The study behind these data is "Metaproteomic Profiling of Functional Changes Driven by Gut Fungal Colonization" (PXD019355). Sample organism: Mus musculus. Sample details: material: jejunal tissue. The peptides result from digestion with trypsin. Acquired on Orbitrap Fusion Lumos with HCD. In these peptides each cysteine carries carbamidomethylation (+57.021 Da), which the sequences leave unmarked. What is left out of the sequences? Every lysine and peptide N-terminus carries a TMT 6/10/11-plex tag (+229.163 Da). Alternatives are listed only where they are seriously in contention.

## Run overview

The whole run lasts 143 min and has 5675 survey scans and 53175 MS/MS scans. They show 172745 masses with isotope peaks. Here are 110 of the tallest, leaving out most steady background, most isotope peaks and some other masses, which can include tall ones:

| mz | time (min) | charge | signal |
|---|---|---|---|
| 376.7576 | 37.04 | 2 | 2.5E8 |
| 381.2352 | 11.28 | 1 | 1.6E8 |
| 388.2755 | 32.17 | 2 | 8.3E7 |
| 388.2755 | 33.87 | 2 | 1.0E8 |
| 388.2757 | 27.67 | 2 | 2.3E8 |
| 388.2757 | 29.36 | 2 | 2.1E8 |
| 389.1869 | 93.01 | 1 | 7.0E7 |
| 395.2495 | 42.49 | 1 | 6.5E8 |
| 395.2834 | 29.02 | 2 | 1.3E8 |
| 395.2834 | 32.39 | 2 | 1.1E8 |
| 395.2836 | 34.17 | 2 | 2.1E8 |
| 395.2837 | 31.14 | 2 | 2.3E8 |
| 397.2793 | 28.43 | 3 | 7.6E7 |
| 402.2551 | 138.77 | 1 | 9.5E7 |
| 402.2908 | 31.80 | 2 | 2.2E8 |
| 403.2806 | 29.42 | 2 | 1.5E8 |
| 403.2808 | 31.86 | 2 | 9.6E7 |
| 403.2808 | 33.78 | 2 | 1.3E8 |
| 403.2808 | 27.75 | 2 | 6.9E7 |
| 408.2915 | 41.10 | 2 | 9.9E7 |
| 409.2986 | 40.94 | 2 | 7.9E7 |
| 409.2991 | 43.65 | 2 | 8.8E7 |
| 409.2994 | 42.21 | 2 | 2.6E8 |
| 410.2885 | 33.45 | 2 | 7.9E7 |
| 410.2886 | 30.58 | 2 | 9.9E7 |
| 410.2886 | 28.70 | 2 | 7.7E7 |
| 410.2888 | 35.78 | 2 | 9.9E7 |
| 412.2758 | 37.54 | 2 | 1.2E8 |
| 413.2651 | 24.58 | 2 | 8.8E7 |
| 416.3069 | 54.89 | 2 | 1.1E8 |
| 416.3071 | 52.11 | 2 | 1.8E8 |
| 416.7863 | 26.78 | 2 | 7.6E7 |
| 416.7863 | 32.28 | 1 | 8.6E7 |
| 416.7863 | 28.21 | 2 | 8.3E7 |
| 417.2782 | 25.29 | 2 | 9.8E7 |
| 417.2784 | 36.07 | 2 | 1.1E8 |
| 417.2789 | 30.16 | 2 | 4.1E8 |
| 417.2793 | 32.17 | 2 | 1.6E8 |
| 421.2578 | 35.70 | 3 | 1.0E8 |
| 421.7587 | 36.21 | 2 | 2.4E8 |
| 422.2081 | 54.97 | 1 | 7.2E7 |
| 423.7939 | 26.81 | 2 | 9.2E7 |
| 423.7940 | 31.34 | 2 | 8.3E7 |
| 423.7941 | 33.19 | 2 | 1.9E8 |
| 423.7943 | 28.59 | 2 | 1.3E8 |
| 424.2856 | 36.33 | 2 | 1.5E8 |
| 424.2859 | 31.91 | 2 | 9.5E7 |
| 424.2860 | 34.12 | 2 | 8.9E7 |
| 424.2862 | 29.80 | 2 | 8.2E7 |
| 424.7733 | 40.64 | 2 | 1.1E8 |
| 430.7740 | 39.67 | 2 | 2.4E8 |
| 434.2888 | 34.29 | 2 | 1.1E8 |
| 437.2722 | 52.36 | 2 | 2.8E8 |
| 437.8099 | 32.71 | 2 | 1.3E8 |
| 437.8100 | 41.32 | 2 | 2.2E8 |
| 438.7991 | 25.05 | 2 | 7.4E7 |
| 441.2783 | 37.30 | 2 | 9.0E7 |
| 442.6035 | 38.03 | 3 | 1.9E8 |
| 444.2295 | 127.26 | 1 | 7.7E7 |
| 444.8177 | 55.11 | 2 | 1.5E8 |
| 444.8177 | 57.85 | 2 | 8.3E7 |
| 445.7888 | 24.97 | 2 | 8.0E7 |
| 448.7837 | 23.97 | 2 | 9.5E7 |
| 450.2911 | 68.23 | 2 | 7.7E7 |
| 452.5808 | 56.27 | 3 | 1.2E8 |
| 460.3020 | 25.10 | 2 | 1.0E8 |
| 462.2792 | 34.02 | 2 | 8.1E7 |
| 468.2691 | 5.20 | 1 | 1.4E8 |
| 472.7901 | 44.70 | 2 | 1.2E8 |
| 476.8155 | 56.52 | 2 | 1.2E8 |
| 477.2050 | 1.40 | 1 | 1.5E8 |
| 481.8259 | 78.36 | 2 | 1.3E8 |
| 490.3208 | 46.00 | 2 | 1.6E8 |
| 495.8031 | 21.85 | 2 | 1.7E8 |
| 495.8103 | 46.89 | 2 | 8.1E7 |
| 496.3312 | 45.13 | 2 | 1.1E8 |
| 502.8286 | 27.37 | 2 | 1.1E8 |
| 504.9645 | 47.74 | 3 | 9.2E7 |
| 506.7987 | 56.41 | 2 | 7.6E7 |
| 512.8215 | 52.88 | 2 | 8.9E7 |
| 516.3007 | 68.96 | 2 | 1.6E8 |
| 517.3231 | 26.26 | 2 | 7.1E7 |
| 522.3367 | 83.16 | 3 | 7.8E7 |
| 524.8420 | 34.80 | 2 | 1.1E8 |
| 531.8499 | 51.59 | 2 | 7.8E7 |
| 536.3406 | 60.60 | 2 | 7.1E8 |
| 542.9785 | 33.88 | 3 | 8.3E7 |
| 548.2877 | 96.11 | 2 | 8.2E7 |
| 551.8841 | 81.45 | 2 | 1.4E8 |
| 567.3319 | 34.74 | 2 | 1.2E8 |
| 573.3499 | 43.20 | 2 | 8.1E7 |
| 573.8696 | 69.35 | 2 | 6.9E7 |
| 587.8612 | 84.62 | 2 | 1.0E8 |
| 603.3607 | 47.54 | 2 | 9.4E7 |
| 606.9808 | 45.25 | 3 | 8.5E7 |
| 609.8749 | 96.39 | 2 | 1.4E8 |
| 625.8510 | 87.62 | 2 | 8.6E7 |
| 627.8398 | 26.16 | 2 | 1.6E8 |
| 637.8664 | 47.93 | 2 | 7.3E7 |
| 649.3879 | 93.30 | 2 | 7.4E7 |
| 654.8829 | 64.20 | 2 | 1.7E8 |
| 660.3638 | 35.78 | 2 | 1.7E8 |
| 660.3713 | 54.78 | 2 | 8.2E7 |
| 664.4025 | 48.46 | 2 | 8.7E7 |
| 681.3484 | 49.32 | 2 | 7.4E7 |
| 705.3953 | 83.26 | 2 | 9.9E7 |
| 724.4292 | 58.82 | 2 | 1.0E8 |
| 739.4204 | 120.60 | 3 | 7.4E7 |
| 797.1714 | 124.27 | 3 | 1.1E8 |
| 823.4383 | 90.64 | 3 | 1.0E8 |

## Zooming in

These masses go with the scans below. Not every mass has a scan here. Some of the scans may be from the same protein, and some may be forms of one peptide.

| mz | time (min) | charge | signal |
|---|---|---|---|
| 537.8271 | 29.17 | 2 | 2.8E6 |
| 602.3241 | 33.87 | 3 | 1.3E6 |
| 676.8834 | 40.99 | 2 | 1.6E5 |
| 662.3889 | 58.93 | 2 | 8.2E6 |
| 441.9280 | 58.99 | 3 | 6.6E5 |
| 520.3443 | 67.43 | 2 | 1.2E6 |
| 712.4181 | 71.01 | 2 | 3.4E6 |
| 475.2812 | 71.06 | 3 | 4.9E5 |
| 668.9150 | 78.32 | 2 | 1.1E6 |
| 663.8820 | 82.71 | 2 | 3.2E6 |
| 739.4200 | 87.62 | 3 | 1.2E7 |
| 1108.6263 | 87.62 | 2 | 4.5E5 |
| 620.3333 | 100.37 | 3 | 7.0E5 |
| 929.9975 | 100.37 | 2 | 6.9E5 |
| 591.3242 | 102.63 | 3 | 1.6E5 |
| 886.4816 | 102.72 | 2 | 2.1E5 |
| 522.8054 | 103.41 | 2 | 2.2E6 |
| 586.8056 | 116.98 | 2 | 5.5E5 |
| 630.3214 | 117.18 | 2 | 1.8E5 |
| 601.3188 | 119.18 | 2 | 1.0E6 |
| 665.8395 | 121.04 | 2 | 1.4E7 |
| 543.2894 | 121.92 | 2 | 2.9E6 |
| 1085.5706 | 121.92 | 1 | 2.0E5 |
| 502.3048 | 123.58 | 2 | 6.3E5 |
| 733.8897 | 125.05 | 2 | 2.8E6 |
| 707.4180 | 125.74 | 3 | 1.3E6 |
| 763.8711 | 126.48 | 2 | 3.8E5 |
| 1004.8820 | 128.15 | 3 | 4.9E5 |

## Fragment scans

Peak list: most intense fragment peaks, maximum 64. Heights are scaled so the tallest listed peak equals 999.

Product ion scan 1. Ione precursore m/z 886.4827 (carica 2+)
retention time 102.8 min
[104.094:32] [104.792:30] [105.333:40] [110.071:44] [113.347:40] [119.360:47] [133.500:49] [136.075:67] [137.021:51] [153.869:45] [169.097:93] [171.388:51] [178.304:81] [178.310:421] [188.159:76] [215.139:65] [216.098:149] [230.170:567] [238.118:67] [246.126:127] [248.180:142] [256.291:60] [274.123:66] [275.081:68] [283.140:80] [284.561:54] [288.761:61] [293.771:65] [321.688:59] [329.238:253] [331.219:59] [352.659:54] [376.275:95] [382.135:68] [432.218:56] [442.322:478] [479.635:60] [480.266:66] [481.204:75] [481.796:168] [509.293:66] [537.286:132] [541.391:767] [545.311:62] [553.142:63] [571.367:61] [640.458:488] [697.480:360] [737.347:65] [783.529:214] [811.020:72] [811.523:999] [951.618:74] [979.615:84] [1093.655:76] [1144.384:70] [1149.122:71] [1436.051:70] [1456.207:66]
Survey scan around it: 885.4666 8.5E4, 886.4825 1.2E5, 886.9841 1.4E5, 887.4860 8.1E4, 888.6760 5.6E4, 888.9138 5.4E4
Top hit: VIVVGNPANTNCLTA [0.99]
Assigned peaks: 329.24: b1+, 442.32: b2+, 541.39: b3+, 640.46: b4+, 697.48: b5+, 811.52: b6+, 979.62: b8+, 1093.66: b9+, 783.53: a6+, 951.62: a8+, 169.10: int(PA), 215.14: int(LT), 216.10: int(NT), 246.13: int(CL-CO), 274.12: int(CL), 275.08: int(NC), 283.14: int(NPA), 230.17: tag ion

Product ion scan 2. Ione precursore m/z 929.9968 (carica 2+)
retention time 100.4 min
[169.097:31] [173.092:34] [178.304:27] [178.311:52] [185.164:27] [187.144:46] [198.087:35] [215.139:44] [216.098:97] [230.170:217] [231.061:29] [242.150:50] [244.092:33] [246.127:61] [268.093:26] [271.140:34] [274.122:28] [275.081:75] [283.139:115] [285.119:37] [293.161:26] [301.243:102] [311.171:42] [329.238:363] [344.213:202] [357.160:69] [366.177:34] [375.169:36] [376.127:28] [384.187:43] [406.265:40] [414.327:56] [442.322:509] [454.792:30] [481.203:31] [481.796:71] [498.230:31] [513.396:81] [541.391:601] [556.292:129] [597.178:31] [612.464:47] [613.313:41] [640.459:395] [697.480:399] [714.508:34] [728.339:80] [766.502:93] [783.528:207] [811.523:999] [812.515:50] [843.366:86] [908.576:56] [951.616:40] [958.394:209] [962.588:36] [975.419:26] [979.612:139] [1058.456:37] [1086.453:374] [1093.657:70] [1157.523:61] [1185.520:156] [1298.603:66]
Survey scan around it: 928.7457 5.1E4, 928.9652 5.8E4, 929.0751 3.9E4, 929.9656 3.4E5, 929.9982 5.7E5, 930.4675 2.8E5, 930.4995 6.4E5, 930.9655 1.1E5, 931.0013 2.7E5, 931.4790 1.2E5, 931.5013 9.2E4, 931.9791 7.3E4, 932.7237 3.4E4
Compared with scan 1, the neutral mass is about 87.03 Da heavier. The peaks in common include that scan's b1+, b2+, b3+, b4+, b5+, b6+, b8+ and b9+.
Top hit: VIVVGNPANTNCLTAS [0.99]
Assigned peaks: 329.24: b1+, 442.32: b2+, 541.39: b3+, 640.46: b4+, 697.48: b5+, 811.52: b6+, 908.58: b7+, 979.61: b8+, 1093.66: b9+, 962.59: b8-NH3+, 301.24: a1+, 414.33: a2+, 513.40: a3+, 612.46: a4+, 783.53: a6+, 951.62: a8+, 169.10: int(PA), 173.09: int(TA), 187.14: int(LT-CO), 198.09: int(NT-H2O), 215.14: int(LT), 216.10: int(NT), 246.13: int(CL-CO), 271.14: int(VGN), 274.12: int(CL), 275.08: int(NC), 283.14: int(NPA), 357.16: int(CLT-H2O), 375.17: int(CLT), 376.13: int(TNC), 384.19: int(PANT), 498.23: int(PANTN), 230.17: tag ion

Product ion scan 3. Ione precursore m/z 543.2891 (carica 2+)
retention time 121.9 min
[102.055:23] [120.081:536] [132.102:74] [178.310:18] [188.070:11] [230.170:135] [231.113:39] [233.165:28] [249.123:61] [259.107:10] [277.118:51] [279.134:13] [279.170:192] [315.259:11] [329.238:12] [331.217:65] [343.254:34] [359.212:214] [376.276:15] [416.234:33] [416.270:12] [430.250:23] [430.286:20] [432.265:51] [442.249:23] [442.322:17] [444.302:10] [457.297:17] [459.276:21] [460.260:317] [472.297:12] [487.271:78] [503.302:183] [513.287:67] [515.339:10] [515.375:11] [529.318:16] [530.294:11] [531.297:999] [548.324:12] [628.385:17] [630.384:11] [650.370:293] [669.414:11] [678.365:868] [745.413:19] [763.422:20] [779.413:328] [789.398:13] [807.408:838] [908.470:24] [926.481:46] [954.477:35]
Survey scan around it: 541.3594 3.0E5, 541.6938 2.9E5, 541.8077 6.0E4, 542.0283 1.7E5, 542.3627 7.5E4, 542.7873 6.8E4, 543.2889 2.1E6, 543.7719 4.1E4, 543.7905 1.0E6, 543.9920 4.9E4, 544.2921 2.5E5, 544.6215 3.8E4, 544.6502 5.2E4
Top hit: ETAFEFL [0.99]
Assigned peaks: 132.10: y1+, 279.17: y2+, 359.21: b1+, 460.26: b2+, 531.30: b3+, 678.37: b4+, 807.41: b5+, 954.48: b6+, 442.25: b2-H2O+, 513.29: b3-H2O+, 789.40: b5-H2O+, 331.22: a1+, 432.27: a2+, 503.30: a3+, 650.37: a4+, 779.41: a5+, 926.48: a6+, 249.12: int(FE-CO), 259.11: int(FE-H2O), 277.12: int(FE), 102.06: Imm-E, 120.08: Imm-F, 230.17: tag ion

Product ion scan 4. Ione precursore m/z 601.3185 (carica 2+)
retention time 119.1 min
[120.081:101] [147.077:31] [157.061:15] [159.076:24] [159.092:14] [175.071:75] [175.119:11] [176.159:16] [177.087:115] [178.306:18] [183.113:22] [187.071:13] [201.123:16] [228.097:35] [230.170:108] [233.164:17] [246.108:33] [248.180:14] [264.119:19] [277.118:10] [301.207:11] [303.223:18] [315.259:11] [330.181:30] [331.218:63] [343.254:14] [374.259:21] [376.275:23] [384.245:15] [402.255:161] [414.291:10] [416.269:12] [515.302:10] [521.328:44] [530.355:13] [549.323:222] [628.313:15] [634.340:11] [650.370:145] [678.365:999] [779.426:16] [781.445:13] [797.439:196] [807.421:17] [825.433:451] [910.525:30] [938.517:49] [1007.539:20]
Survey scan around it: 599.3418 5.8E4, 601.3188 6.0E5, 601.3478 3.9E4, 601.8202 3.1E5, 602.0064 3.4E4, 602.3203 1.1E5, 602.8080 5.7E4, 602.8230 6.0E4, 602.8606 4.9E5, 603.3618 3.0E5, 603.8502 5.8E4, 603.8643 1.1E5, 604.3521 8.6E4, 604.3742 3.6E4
Top hit: TAFEFLSSA [0.99]
Assigned peaks: 177.09: y2+, 264.12: y3+, 331.22: b1+, 402.26: b2+, 549.32: b3+, 678.37: b4+, 825.43: b5+, 938.52: b6+, 159.08: y2-H2O+, 246.11: y3-H2O+, 384.25: b2-H2O+, 807.42: b5-H2O+, 1007.54: b7-H2O+, 303.22: a1+, 374.26: a2+, 521.33: a3+, 650.37: a4+, 797.44: a5+, 910.53: a6+, 147.08: int(SS-CO), 157.06: int(SS-H2O), 175.07: int(SS), 183.11: int(LS-H2O), 201.12: int(LS), 277.12: int(FE), 120.08: Imm-F, 230.17: tag ion

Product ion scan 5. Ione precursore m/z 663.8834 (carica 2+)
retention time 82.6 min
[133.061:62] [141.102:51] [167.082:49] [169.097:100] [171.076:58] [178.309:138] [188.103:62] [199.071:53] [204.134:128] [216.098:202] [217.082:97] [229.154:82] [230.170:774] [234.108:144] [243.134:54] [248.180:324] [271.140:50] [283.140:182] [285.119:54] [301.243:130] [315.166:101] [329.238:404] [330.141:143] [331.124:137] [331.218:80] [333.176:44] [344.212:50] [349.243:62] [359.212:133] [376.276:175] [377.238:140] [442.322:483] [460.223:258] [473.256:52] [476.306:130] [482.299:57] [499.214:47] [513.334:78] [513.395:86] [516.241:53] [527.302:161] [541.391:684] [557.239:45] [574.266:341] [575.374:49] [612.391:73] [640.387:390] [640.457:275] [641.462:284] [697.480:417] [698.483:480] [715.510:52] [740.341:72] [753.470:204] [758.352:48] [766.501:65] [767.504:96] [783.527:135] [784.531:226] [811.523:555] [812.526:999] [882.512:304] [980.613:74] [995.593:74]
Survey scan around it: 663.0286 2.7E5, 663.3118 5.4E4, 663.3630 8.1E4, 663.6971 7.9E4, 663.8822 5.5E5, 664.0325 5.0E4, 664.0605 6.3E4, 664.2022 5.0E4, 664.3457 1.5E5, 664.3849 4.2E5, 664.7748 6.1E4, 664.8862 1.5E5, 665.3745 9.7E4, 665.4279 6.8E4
Against scan 1, the neutral mass is about 445.20 Da lighter. The peaks in common include scan 1's b1+, b2+, b3+, b4+, b5+ and b6+.
Top hit: VIVVGNPANTN [0.99]
Assigned peaks: 133.06: y1+, 234.11: y2+, 516.24: y5+, 329.24: b1+, 442.32: b2+, 541.39: b3+, 640.46: b4+, 697.48: b5+, 811.52: b6+, 216.10: y2-H2O+, 217.08: y2-NH3+, 330.14: y3-H2O+, 331.12: y3-NH3+, 499.21: y5-NH3+, 301.24: a1+, 513.40: a3+, 783.53: a6+, 271.14: int(VGN), 283.14: int(NPA), 230.17: tag ion

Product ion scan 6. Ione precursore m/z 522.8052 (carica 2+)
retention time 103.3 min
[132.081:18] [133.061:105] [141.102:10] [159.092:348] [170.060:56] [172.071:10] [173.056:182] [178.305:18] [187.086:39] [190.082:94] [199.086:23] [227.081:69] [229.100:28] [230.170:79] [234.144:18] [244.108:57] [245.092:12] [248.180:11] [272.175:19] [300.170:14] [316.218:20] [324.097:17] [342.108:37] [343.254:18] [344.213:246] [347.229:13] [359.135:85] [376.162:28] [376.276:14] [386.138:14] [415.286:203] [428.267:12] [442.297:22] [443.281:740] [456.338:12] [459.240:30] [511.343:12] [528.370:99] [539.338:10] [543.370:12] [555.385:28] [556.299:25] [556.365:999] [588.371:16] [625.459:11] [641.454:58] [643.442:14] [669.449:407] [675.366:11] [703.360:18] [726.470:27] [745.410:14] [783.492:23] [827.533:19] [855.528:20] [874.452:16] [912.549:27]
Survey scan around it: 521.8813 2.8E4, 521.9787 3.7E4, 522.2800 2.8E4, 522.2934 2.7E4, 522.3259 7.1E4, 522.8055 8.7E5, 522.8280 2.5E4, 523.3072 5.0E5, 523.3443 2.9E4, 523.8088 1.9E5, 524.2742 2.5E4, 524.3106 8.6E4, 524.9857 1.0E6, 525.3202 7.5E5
Top hit: NVIIWGN [0.99]
Assigned peaks: 133.06: y1+, 190.08: y2+, 376.16: y3+, 344.21: b1+, 443.28: b2+, 556.37: b3+, 669.45: b4+, 855.53: b5+, 912.55: b6+, 172.07: y2-H2O+, 173.06: y2-NH3+, 359.14: y3-NH3+, 539.34: b3-NH3+, 316.22: a1+, 415.29: a2+, 528.37: a3+, 641.45: a4+, 827.53: a5+, 244.11: int(WG), 272.18: int(IW-CO), 300.17: int(IW), 159.09: Imm-W, 230.17: tag ion

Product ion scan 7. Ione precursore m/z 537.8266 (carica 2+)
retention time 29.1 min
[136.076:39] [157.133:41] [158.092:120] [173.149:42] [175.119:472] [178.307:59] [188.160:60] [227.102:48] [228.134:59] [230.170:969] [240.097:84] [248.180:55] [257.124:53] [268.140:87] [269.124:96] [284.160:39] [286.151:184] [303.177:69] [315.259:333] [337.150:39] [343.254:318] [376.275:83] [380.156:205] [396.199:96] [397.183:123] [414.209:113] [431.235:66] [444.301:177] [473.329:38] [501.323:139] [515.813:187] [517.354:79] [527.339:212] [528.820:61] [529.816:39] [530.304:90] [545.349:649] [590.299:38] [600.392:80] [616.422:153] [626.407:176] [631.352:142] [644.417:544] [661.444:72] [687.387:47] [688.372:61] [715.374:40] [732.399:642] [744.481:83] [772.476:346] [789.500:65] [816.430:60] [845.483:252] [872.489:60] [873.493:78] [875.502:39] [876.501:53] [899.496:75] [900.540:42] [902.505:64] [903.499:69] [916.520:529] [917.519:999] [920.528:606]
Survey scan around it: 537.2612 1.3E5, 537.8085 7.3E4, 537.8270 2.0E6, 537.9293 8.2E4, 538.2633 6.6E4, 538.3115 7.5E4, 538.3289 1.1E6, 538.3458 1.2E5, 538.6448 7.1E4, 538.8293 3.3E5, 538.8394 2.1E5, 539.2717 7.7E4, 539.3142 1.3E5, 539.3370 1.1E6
Top hit: ITTVQQR [0.99]
Assigned peaks: 175.12: y1+, 303.18: y2+, 431.24: y3+, 530.30: y4+, 631.35: y5+, 732.40: y6+, 343.25: b1+, 444.30: b2+, 545.35: b3+, 644.42: b4+, 772.48: b5+, 900.54: b6+, 158.09: y1-NH3+, 286.15: y2-NH3+, 414.21: y3-NH3+, 715.37: y6-NH3+, 527.34: b3-H2O+, 626.41: b4-H2O+, 315.26: a1+, 517.35: a3+, 616.42: a4+, 744.48: a5+, 528.82: prec-H2O++, 228.13: int(VQ), 257.12: int(QQ), 230.17: tag ion

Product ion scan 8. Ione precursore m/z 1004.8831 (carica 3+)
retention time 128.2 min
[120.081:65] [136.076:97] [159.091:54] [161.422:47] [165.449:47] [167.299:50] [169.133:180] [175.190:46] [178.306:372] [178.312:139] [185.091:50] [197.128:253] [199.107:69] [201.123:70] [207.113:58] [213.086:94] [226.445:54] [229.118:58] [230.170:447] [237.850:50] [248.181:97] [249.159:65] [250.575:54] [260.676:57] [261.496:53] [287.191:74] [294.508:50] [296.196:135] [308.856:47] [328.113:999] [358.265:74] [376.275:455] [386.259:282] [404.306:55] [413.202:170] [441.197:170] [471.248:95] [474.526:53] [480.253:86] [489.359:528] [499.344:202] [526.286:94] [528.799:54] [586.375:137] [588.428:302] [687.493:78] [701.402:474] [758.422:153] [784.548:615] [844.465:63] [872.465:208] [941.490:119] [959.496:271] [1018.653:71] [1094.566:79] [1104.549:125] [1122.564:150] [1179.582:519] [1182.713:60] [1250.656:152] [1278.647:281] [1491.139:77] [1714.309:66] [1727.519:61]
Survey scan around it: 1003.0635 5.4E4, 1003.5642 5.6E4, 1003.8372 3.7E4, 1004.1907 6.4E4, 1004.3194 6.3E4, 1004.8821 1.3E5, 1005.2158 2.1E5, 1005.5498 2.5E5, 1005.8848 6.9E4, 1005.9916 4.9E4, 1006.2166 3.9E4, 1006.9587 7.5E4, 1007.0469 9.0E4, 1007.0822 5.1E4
Top hit: GVISDGNSYGVPDDLLYSFPVVIK [0.99]
Assigned peaks: 376.28: y1+, 489.36: y2+, 588.43: y3+, 687.49: y4+, 784.55: y5+, 1018.65: y7+, 287.19: b1+, 386.26: b2+, 499.34: b3+, 586.38: b4+, 701.40: b5+, 758.42: b6+, 872.47: b7+, 959.50: b8+, 1122.56: b9+, 1179.58: b10+, 1278.65: b11+, 941.49: b8-H2O+, 1104.55: b9-H2O+, 358.27: a2+, 1094.57: a9+, 1250.66: a11+, 169.13: int(VP-CO), 185.09: int(PD-CO), 197.13: int(VP), 201.12: int(IS), 213.09: int(PD), 229.12: int(DL), 296.20: int(PVV), 328.11: int(PDD), 441.20: int(PDDL), 120.08: Imm-F, 136.08: Imm-Y, 230.17: tag ion

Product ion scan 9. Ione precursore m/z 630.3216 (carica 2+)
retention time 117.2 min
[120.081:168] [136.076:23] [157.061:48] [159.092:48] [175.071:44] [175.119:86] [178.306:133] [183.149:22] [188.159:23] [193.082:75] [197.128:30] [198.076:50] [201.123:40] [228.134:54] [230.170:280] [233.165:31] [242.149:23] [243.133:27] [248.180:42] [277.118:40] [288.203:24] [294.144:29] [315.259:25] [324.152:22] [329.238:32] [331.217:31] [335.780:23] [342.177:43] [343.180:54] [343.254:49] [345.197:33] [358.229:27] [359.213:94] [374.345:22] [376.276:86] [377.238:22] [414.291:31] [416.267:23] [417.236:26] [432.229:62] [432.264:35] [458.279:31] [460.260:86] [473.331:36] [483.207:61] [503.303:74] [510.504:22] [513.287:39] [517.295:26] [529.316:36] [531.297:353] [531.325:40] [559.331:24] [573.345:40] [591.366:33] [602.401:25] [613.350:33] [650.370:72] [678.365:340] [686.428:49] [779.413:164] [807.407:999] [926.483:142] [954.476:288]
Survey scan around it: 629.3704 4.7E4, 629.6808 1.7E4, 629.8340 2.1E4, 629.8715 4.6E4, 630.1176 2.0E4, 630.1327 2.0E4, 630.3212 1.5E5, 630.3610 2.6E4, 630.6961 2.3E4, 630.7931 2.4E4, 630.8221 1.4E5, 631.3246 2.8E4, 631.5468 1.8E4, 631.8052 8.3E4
Relative to scan 3, this peptide measures about 174.07 Da heavier. Shared peaks include scan 3's b1+, b2+, b3+, b4+, b5+ and b6+.
Top hit: ETAFEFLSS [0.99]
Assigned peaks: 193.08: y2+, 359.21: b1+, 460.26: b2+, 531.30: b3+, 678.37: b4+, 807.41: b5+, 954.48: b6+, 175.07: y2-H2O+, 513.29: b3-H2O+, 331.22: a1+, 432.26: a2+, 503.30: a3+, 650.37: a4+, 779.41: a5+, 926.48: a6+, 201.12: int(LS), 277.12: int(FE), 120.08: Imm-F, 230.17: tag ion

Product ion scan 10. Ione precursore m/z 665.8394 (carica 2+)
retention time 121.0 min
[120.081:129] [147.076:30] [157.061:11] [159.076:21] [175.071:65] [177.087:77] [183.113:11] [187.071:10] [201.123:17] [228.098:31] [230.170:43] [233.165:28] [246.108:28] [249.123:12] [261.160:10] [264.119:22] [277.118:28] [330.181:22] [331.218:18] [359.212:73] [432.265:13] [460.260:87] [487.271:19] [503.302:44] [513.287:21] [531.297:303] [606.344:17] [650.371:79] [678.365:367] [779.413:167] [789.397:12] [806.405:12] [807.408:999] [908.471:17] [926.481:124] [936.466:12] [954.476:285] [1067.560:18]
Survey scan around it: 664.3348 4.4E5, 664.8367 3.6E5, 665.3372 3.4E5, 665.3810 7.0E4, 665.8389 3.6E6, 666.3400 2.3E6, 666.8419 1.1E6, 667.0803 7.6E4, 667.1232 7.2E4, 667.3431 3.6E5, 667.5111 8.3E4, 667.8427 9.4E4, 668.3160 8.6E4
Compared with scan 9, this peptide measures about 71.04 Da heavier. The peaks in common include that scan's b1+, b2+, b3+, b4+, b5+ and b6+. Shifted by that mass: scan 9's y2+ to 264.12 (y3+ here).
Top hit: ETAFEFLSSA [0.99]
Assigned peaks: 177.09: y2+, 264.12: y3+, 359.21: b1+, 460.26: b2+, 531.30: b3+, 678.37: b4+, 807.41: b5+, 954.48: b6+, 1067.56: b7+, 159.08: y2-H2O+, 246.11: y3-H2O+, 513.29: b3-H2O+, 789.40: b5-H2O+, 936.47: b6-H2O+, 331.22: a1+, 432.27: a2+, 503.30: a3+, 650.37: a4+, 779.41: a5+, 926.48: a6+, 147.08: int(SS-CO), 157.06: int(SS-H2O), 175.07: int(SS), 183.11: int(LS-H2O), 201.12: int(LS), 233.17: int(FL-CO), 249.12: int(FE-CO), 261.16: int(FL), 277.12: int(FE), 120.08: Imm-F, 230.17: tag ion

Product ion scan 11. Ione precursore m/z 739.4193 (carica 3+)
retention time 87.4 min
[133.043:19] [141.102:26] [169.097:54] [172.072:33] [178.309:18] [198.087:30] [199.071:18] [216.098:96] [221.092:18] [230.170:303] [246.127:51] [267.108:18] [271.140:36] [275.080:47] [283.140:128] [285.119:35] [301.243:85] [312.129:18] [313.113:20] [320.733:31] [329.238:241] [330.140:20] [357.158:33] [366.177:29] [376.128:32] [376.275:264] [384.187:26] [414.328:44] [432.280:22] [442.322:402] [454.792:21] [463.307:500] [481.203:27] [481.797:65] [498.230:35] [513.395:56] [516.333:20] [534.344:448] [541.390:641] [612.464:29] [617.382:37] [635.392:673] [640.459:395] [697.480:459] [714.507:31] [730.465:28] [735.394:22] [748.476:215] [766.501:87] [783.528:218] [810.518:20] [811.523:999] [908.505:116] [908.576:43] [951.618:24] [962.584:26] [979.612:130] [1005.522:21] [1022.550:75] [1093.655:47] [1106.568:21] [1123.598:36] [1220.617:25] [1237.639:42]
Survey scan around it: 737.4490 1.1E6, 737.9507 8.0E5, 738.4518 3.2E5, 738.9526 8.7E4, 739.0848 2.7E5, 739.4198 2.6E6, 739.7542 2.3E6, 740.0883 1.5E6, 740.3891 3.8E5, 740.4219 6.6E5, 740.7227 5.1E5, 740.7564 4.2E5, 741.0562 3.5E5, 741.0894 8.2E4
Relative to scan 2, the neutral mass is about 357.26 Da heavier. Recurring here: that scan's b2+, b3+, b4+, b5+, b6+, b7+, b8+ and b9+.
Top hit: VIVVGNPANTNCLTASK [0.99]
Assigned peaks: 376.28: y1+, 463.31: y2+, 534.34: y3+, 635.39: y4+, 748.48: y5+, 908.51: y6+, 1022.55: y7+, 1123.60: y8+, 1237.64: y9+, 329.24: b1+, 442.32: b2+, 541.39: b3+, 640.46: b4+, 697.48: b5+, 811.52: b6+, 908.58: b7+, 979.61: b8+, 1093.66: b9+, 516.33: y3-H2O+, 617.38: y4-H2O+, 730.47: y5-H2O+, 1005.52: y7-NH3+, 1106.57: y8-NH3+, 1220.62: y9-NH3+, 962.58: b8-NH3+, 301.24: a1+, 414.33: a2+, 513.40: a3+, 612.46: a4+, 783.53: a6+, 951.62: a8+, 141.10: int(PA-CO), 169.10: int(PA), 172.07: int(GN), 198.09: int(NT-H2O), 216.10: int(NT), 271.14: int(VGN), 275.08: int(NC), 283.14: int(NPA), 312.13: int(NTN-H2O), 330.14: int(NTN), 376.13: int(TNC), 384.19: int(PANT), 498.23: int(PANTN), 133.04: Imm-C(cam), 230.17: tag ion

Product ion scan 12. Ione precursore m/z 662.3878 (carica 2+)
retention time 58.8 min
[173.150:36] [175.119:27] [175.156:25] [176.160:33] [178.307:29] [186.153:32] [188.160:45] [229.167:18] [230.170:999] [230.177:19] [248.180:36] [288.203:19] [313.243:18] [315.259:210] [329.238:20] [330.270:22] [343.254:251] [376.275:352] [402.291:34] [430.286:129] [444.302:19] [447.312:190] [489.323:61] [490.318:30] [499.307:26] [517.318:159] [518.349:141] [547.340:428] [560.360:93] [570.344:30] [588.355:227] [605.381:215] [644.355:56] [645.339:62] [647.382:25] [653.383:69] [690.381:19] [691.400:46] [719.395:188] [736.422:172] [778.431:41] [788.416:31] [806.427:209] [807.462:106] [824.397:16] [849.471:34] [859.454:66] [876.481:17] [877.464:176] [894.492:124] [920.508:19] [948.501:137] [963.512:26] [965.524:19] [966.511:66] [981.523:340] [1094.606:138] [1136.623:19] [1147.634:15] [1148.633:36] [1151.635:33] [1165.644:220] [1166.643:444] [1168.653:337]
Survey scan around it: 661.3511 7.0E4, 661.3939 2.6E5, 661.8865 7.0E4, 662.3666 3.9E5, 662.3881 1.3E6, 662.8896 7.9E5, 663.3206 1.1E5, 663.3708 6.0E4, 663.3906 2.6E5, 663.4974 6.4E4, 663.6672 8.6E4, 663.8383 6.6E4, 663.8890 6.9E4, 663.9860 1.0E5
Top hit: LSSAMSAAK [0.99]
Assigned peaks: 376.28: y1+, 447.31: y2+, 518.35: y3+, 605.38: y4+, 736.42: y5+, 807.46: y6+, 894.49: y7+, 981.52: y8+, 343.25: b1+, 430.29: b2+, 517.32: b3+, 588.36: b4+, 719.40: b5+, 806.43: b6+, 877.46: b7+, 948.50: b8+, 876.48: y7-H2O+, 963.51: y8-H2O+, 499.31: b3-H2O+, 570.34: b4-H2O+, 788.42: b6-H2O+, 859.45: b7-H2O+, 315.26: a1+, 402.29: a2+, 489.32: a3+, 560.36: a4+, 691.40: a5+, 778.43: a6+, 849.47: a7+, 920.51: a8+, 653.38: prec-H2O++, 230.17: tag ion

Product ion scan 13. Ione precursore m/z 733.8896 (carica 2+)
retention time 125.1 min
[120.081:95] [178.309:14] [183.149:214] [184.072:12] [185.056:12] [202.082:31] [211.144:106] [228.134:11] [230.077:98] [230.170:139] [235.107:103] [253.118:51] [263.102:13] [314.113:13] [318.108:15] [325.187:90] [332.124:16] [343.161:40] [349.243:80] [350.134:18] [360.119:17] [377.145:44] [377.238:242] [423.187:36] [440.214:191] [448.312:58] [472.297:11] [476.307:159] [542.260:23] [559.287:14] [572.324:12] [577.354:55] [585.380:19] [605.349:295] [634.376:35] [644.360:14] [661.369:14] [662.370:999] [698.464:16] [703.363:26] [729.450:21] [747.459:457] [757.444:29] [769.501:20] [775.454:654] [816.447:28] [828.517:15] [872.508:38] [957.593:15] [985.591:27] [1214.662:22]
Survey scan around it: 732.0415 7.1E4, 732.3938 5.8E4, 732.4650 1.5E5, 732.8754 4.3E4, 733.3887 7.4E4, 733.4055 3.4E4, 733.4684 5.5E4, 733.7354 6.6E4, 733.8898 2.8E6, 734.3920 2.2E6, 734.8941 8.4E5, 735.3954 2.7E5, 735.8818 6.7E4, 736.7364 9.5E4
Top hit: FVEGLPINDFS [0.99]
Assigned peaks: 253.12: y2+, 377.24: b1+, 476.31: b2+, 605.35: b3+, 662.37: b4+, 775.45: b5+, 872.51: b6+, 985.59: b7+, 1214.66: b9+, 235.11: y2-H2O+, 350.13: y3-H2O+, 644.36: b4-H2O+, 757.44: b5-H2O+, 349.24: a1+, 448.31: a2+, 577.35: a3+, 634.38: a4+, 747.46: a5+, 957.59: a7+, 183.15: int(LP-CO), 202.08: int(ND-CO), 211.14: int(LP), 228.13: int(IN), 230.08: int(ND), 263.10: int(DF), 325.19: int(PIN), 343.16: int(IND), 377.15: int(NDF), 440.21: int(PIND), 120.08: Imm-F, 230.17: tag ion

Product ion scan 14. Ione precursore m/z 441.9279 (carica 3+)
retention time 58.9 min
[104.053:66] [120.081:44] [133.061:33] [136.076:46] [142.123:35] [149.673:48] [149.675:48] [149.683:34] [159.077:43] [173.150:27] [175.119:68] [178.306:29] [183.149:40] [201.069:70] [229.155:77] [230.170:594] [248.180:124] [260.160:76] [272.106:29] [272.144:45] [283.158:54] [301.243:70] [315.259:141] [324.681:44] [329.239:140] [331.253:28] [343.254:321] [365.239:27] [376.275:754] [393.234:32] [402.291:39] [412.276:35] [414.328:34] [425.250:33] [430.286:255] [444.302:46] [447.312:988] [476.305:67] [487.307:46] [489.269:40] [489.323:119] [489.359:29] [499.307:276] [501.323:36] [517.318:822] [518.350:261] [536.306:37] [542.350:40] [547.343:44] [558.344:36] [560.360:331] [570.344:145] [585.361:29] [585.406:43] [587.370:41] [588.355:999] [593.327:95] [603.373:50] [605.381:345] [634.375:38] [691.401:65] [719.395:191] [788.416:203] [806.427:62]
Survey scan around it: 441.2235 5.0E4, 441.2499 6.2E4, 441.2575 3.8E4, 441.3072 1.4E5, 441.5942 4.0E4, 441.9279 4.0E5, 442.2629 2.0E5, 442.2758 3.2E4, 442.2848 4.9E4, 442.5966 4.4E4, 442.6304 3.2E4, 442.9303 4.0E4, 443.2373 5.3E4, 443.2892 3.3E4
Same neutral mass as scan 12, at another charge and at about the same time. The peaks in common include that scan's b3+, b4+, b5+, b6+, y1+, y2+, y3+ and y4+.
Top hit: LSSAMSAAK [0.99]
Assigned peaks: 376.28: y1+, 447.31: y2+, 518.35: y3+, 605.38: y4+, 343.25: b1+, 430.29: b2+, 517.32: b3+, 588.36: b4+, 719.40: b5+, 806.43: b6+, 501.32: y3-NH3+, 587.37: y4-H2O+, 412.28: b2-H2O+, 499.31: b3-H2O+, 570.34: b4-H2O+, 788.42: b6-H2O+, 315.26: a1+, 402.29: a2+, 489.32: a3+, 560.36: a4+, 691.40: a5+, 159.08: int(SA), 104.05: Imm-M, 230.17: tag ion

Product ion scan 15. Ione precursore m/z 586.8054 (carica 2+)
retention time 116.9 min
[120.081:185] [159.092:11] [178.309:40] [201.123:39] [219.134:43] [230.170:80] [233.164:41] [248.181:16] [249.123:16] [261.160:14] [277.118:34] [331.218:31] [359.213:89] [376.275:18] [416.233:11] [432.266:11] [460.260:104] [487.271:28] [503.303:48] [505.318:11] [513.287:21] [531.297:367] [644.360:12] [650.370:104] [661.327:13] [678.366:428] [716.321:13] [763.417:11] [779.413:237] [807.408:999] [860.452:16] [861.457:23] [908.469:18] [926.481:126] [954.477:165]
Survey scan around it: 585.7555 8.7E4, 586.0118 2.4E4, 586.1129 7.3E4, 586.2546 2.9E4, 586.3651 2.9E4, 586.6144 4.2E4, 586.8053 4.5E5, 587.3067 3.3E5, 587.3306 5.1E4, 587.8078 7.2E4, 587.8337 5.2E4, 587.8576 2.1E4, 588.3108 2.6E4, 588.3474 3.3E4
Against scan 9, the neutral mass is about 87.03 Da lighter. The peaks in common include scan 9's b1+, b2+, b3+, b4+, b5+ and b6+.
Top hit: ETAFEFLS [0.99]
Assigned peaks: 219.13: y2+, 359.21: b1+, 460.26: b2+, 531.30: b3+, 678.37: b4+, 807.41: b5+, 954.48: b6+, 201.12: y2-H2O+, 513.29: b3-H2O+, 331.22: a1+, 432.27: a2+, 503.30: a3+, 650.37: a4+, 779.41: a5+, 926.48: a6+, 233.16: int(FL-CO), 249.12: int(FE-CO), 261.16: int(FL), 277.12: int(FE), 120.08: Imm-F, 230.17: tag ion

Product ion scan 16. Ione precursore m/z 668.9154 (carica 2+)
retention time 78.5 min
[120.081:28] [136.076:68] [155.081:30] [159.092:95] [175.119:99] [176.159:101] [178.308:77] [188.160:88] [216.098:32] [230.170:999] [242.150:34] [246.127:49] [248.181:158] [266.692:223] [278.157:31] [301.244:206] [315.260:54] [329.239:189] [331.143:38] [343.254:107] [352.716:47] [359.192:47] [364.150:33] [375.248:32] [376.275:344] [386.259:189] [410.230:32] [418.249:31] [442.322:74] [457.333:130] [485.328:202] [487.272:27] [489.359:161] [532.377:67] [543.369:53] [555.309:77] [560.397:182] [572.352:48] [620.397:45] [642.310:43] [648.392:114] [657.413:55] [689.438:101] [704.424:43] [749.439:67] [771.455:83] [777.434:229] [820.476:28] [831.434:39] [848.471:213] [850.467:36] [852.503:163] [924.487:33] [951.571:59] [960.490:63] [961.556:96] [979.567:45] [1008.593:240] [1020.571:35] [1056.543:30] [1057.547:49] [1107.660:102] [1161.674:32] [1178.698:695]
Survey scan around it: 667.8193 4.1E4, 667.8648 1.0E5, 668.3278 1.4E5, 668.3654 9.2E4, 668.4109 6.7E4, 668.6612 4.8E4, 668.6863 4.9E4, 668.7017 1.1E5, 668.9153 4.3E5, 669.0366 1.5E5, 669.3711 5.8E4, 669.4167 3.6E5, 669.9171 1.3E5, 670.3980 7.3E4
Top hit: VGVYEALK [0.99]
Assigned peaks: 376.28: y1+, 489.36: y2+, 560.40: y3+, 689.44: y4+, 852.50: y5+, 951.57: y6+, 1008.59: y7+, 329.24: b1+, 386.26: b2+, 485.33: b3+, 648.39: b4+, 777.43: b5+, 848.47: b6+, 961.56: b7+, 543.37: y3-NH3+, 301.24: a1+, 457.33: a3+, 620.40: a4+, 749.44: a5+, 820.48: a6+, 364.15: int(YEA), 136.08: Imm-Y, 230.17: tag ion

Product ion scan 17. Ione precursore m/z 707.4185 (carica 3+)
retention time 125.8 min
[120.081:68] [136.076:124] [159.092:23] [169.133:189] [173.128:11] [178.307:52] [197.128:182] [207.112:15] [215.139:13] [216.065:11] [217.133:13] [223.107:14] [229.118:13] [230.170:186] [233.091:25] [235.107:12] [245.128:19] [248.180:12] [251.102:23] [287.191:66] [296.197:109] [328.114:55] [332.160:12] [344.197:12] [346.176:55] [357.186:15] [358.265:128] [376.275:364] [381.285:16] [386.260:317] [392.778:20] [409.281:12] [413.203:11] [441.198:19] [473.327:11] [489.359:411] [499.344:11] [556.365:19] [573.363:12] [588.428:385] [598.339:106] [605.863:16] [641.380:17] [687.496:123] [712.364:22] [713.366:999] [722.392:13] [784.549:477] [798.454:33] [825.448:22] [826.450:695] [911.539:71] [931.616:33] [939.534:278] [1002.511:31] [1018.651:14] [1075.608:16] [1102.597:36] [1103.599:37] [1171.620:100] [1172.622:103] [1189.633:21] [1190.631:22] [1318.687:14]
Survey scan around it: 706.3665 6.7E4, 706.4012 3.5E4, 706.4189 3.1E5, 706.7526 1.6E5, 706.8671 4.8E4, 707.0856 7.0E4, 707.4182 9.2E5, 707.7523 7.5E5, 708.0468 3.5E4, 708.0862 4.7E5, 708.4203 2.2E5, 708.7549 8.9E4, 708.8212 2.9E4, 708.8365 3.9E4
Against scan 8, this peptide measures about 892.39 Da lighter. Recurring here: scan 8's b1+, b2+, y1+, y2+, y3+, y4+, y5+ and y7+.
Top hit: GVPDDLLYSFPVVIK [0.99]
Assigned peaks: 376.28: y1+, 489.36: y2+, 588.43: y3+, 687.50: y4+, 784.55: y5+, 392.78: y5++, 931.62: y6+, 1018.65: y7+, 287.19: b1+, 386.26: b2+, 598.34: b4+, 713.37: b5+, 826.45: b6+, 939.53: b7+, 1102.60: b8+, 1189.63: b9+, 1171.62: b9-H2O+, 1318.69: b10-H2O+, 358.27: a2+, 798.45: a6+, 911.54: a7+, 169.13: int(VP-CO), 197.13: int(VP), 207.11: int(SF-CO), 217.13: int(FP-CO), 223.11: int(YS-CO), 229.12: int(DL), 233.09: int(YS-H2O), 235.11: int(SF), 245.13: int(FP), 251.10: int(YS), 296.20: int(PVV), 328.11: int(PDD), 332.16: int(SFP), 344.20: int(FPV), 409.28: int(PVVI), 441.20: int(PDDL), 120.08: Imm-F, 136.08: Imm-Y, 230.17: tag ion, 1103.60: b8+ isotope, 1172.62: b9-H2O+ isotope, 1190.63: b9+ isotope

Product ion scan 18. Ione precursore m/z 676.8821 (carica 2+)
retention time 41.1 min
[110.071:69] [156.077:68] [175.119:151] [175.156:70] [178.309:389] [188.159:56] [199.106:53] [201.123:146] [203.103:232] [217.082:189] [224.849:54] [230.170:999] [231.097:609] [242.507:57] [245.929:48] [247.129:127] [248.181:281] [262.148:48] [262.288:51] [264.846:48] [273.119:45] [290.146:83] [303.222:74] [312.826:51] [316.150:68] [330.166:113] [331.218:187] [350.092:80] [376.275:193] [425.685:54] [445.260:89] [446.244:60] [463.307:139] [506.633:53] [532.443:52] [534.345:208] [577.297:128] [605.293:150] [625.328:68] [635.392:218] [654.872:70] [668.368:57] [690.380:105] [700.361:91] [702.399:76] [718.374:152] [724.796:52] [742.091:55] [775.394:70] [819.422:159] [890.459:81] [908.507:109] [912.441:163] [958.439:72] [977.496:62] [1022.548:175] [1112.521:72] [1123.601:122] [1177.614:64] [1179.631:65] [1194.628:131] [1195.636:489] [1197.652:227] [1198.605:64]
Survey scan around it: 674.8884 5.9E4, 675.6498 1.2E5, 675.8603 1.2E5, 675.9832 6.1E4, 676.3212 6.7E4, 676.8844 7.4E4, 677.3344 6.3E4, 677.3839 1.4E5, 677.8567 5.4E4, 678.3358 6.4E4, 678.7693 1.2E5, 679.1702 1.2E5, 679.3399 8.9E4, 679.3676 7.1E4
Relative to scan 11, this peptide measures about 863.49 Da lighter. Shared peaks include that scan's y1+, y2+, y3+, y4+, y6+ and y7+.
Top hit: TNCLTASK [0.99]
Assigned peaks: 376.28: y1+, 463.31: y2+, 534.35: y3+, 635.39: y4+, 908.51: y6+, 1022.55: y7+, 331.22: b1+, 445.26: b2+, 605.29: b3+, 718.37: b4+, 819.42: b5+, 890.46: b6+, 977.50: b7+, 446.24: y6-NH3++, 700.36: b4-H2O+, 303.22: a1+, 577.30: a3+, 690.38: a4+, 668.37: prec-NH3++, 230.17: tag ion

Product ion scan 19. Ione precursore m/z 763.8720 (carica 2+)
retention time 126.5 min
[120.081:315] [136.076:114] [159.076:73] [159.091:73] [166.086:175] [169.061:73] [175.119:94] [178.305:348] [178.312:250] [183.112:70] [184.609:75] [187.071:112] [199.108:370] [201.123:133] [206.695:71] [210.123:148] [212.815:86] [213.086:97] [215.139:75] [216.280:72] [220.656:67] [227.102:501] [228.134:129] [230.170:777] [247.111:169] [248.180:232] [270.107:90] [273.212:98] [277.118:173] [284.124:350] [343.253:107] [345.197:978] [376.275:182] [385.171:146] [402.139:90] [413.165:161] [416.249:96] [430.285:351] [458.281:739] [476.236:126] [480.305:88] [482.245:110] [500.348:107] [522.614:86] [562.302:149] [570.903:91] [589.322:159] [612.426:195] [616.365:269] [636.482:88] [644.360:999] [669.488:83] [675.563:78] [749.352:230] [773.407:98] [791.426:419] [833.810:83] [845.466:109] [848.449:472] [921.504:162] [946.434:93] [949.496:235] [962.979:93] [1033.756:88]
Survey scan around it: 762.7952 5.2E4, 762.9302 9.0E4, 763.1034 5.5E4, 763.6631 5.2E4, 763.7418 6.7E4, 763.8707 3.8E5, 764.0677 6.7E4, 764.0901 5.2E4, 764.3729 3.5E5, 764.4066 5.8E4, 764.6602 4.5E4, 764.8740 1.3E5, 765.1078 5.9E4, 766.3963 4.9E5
Top hit: DIWFGTPEGEF [0.99]
Assigned peaks: 166.09: y1+, 345.20: b1+, 458.28: b2+, 644.36: b3+, 791.43: b4+, 848.45: b5+, 949.50: b6+, 277.12: y2-H2O+, 430.29: a2+, 616.37: a3+, 921.50: a6+, 159.08: int(GT), 169.06: int(EG-H2O), 187.07: int(EG), 199.11: int(TP), 227.10: int(PE), 284.12: int(PEG), 385.17: int(GTPE), 413.17: int(PEGE), 120.08: Imm-F, 159.09: Imm-W, 230.17: tag ion

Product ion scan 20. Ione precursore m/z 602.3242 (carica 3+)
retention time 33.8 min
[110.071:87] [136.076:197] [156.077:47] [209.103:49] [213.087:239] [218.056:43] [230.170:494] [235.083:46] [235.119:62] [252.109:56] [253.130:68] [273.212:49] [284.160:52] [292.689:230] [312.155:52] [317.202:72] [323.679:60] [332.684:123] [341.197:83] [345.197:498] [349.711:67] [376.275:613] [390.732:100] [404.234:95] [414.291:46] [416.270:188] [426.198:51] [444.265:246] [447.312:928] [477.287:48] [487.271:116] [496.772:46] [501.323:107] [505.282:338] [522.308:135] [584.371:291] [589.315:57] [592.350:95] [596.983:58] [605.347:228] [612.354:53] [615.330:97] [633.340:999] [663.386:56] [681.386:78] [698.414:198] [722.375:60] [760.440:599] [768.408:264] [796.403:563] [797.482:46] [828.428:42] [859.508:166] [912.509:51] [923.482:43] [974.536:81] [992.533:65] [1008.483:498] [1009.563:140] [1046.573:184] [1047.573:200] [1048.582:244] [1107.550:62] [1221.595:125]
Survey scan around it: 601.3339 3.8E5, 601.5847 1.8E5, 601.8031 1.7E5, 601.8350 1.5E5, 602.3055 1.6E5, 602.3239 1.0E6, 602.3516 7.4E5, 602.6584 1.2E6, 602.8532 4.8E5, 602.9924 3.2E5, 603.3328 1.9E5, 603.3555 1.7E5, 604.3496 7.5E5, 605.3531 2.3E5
Top hit: SSTQYPDVNHAK [0.99]
Assigned peaks: 376.28: y1+, 447.31: y2+, 584.37: y3+, 292.69: y3++, 698.41: y4+, 349.71: y4++, 797.48: y5+, 912.51: y6+, 1009.56: y7+, 317.20: b1+, 404.23: b2+, 505.28: b3+, 633.34: b4+, 796.40: b5+, 1008.48: b7+, 1107.55: b8+, 1221.60: b9+, 681.39: y4-NH3+, 341.20: y4-NH3++, 390.73: y5-NH3++, 992.53: y7-NH3+, 496.77: y7-NH3++, 487.27: b3-H2O+, 615.33: b4-H2O+, 477.29: a3+, 605.35: a4+, 768.41: a5+, 209.10: int(HA), 213.09: int(PD), 252.11: int(NH), 312.16: int(PDV), 426.20: int(PDVN), 110.07: Imm-H, 136.08: Imm-Y, 230.17: tag ion

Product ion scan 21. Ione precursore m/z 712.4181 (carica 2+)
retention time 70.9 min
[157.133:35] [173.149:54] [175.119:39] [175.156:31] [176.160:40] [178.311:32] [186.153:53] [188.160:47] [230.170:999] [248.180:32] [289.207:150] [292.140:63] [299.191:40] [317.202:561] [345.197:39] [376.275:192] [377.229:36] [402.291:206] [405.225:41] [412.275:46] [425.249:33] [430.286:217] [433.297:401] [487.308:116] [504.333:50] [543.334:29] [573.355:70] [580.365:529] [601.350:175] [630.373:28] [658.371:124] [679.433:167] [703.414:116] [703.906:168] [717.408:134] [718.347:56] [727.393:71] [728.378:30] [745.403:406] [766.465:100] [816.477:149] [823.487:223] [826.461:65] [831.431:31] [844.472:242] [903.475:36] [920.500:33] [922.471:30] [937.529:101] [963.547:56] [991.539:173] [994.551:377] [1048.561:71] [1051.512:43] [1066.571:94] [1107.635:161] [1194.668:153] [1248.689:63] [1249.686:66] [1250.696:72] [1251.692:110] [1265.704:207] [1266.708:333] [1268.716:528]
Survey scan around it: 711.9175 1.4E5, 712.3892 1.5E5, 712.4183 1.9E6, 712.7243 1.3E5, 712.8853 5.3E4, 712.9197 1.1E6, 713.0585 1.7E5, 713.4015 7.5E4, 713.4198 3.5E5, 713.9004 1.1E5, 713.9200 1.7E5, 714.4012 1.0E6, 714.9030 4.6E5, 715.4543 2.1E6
Top hit: SIGNGSVFGK [0.99]
Assigned peaks: 376.28: y1+, 433.30: y2+, 580.37: y3+, 679.43: y4+, 766.47: y5+, 823.49: y6+, 937.53: y7+, 994.55: y8+, 1107.64: y9+, 317.20: b1+, 430.29: b2+, 487.31: b3+, 601.35: b4+, 658.37: b5+, 745.40: b6+, 844.47: b7+, 991.54: b8+, 1048.56: b9+, 920.50: y7-NH3+, 412.28: b2-H2O+, 727.39: b6-H2O+, 728.38: b6-NH3+, 826.46: b7-H2O+, 289.21: a1+, 402.29: a2+, 573.36: a4+, 630.37: a5+, 717.41: a6+, 816.48: a7+, 963.55: a8+, 703.41: prec-H2O++, 703.91: prec-NH3++, 230.17: tag ion

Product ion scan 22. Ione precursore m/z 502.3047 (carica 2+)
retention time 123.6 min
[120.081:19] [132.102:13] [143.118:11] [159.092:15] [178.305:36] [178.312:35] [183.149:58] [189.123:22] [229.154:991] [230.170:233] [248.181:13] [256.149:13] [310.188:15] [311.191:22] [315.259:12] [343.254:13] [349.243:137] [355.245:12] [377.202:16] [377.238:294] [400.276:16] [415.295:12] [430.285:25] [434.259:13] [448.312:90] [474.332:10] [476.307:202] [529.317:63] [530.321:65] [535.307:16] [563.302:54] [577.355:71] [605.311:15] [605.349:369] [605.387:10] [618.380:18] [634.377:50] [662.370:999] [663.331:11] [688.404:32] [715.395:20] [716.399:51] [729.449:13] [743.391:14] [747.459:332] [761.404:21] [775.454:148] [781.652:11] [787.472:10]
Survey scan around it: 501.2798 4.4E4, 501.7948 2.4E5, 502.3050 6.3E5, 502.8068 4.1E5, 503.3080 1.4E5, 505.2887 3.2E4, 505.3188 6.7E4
Compared with scan 13, this peptide measures about 463.17 Da lighter. Shared peaks include that scan's b1+, b2+, b3+, b4+ and b5+.
Top hit: FVEGLPI [0.98]
Assigned peaks: 132.10: y1+, 229.15: y2+, 377.24: b1+, 476.31: b2+, 605.35: b3+, 662.37: b4+, 775.45: b5+, 349.24: a1+, 448.31: a2+, 577.36: a3+, 634.38: a4+, 747.46: a5+, 120.08: Imm-F, 230.17: tag ion

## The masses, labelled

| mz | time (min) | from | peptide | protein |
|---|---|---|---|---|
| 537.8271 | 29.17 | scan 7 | ITTVQQR | Mdh1 |
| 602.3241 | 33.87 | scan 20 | SSTQYPDVNHAK | Mdh1 |
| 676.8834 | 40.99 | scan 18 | TNCLTASK | Mdh1 |
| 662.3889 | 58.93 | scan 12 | LSSAMSAAK | Mdh1 |
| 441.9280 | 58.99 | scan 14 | LSSAMSAAK | Mdh1 |
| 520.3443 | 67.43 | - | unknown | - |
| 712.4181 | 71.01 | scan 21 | SIGNGSVFGK | Mdh1 |
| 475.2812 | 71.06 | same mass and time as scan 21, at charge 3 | SIGNGSVFGK | Mdh1 |
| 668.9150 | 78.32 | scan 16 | VGVYEALK | Mdh1 |
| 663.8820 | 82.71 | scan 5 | VIVVGNPANTN | Mdh1 |
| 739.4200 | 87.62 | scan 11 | VIVVGNPANTNCLTASK | Mdh1 |
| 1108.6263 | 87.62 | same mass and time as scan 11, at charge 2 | VIVVGNPANTNCLTASK | Mdh1 |
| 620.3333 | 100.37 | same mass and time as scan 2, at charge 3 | VIVVGNPANTNCLTAS | Mdh1 |
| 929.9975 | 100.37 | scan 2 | VIVVGNPANTNCLTAS | Mdh1 |
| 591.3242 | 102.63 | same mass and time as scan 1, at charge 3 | VIVVGNPANTNCLTA | Mdh1 |
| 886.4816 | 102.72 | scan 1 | VIVVGNPANTNCLTA | Mdh1 |
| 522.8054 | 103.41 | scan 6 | NVIIWGN | Mdh1 |
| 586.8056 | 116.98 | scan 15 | ETAFEFLS | Mdh1 |
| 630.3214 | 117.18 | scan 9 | ETAFEFLSS | Mdh1 |
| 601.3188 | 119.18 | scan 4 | TAFEFLSSA | Mdh1 |
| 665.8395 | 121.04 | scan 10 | ETAFEFLSSA | Mdh1 |
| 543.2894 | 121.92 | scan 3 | ETAFEFL | Mdh1 |
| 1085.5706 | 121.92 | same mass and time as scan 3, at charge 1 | ETAFEFL | Mdh1 |
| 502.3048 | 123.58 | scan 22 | FVEGLPI | Mdh1 |
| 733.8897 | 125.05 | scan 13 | FVEGLPINDFS | Mdh1 |
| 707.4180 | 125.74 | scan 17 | GVPDDLLYSFPVVIK | Mdh1 |
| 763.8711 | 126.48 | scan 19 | DIWFGTPEGEF | Mdh1 |
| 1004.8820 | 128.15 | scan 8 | GVISDGNSYGVPDDLLYSFPVVIK | Mdh1 |

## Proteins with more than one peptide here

- Scans 1, 2, 3, 4, 5, 6, 7, 8, 9, 10, 11, 12, 13, 14, 15, 16, 17, 18, 19, 20, 21 and 22: 21 peptides of Malate dehydrogenase, cytoplasmic (Mdh1, P14152). These scans cover residues 23-32, 126-142, 180-186, 188-199, 207-214, 224-230, 240-248, 256-266, 270-293, 299-309 and 325-334 of its 334 residues.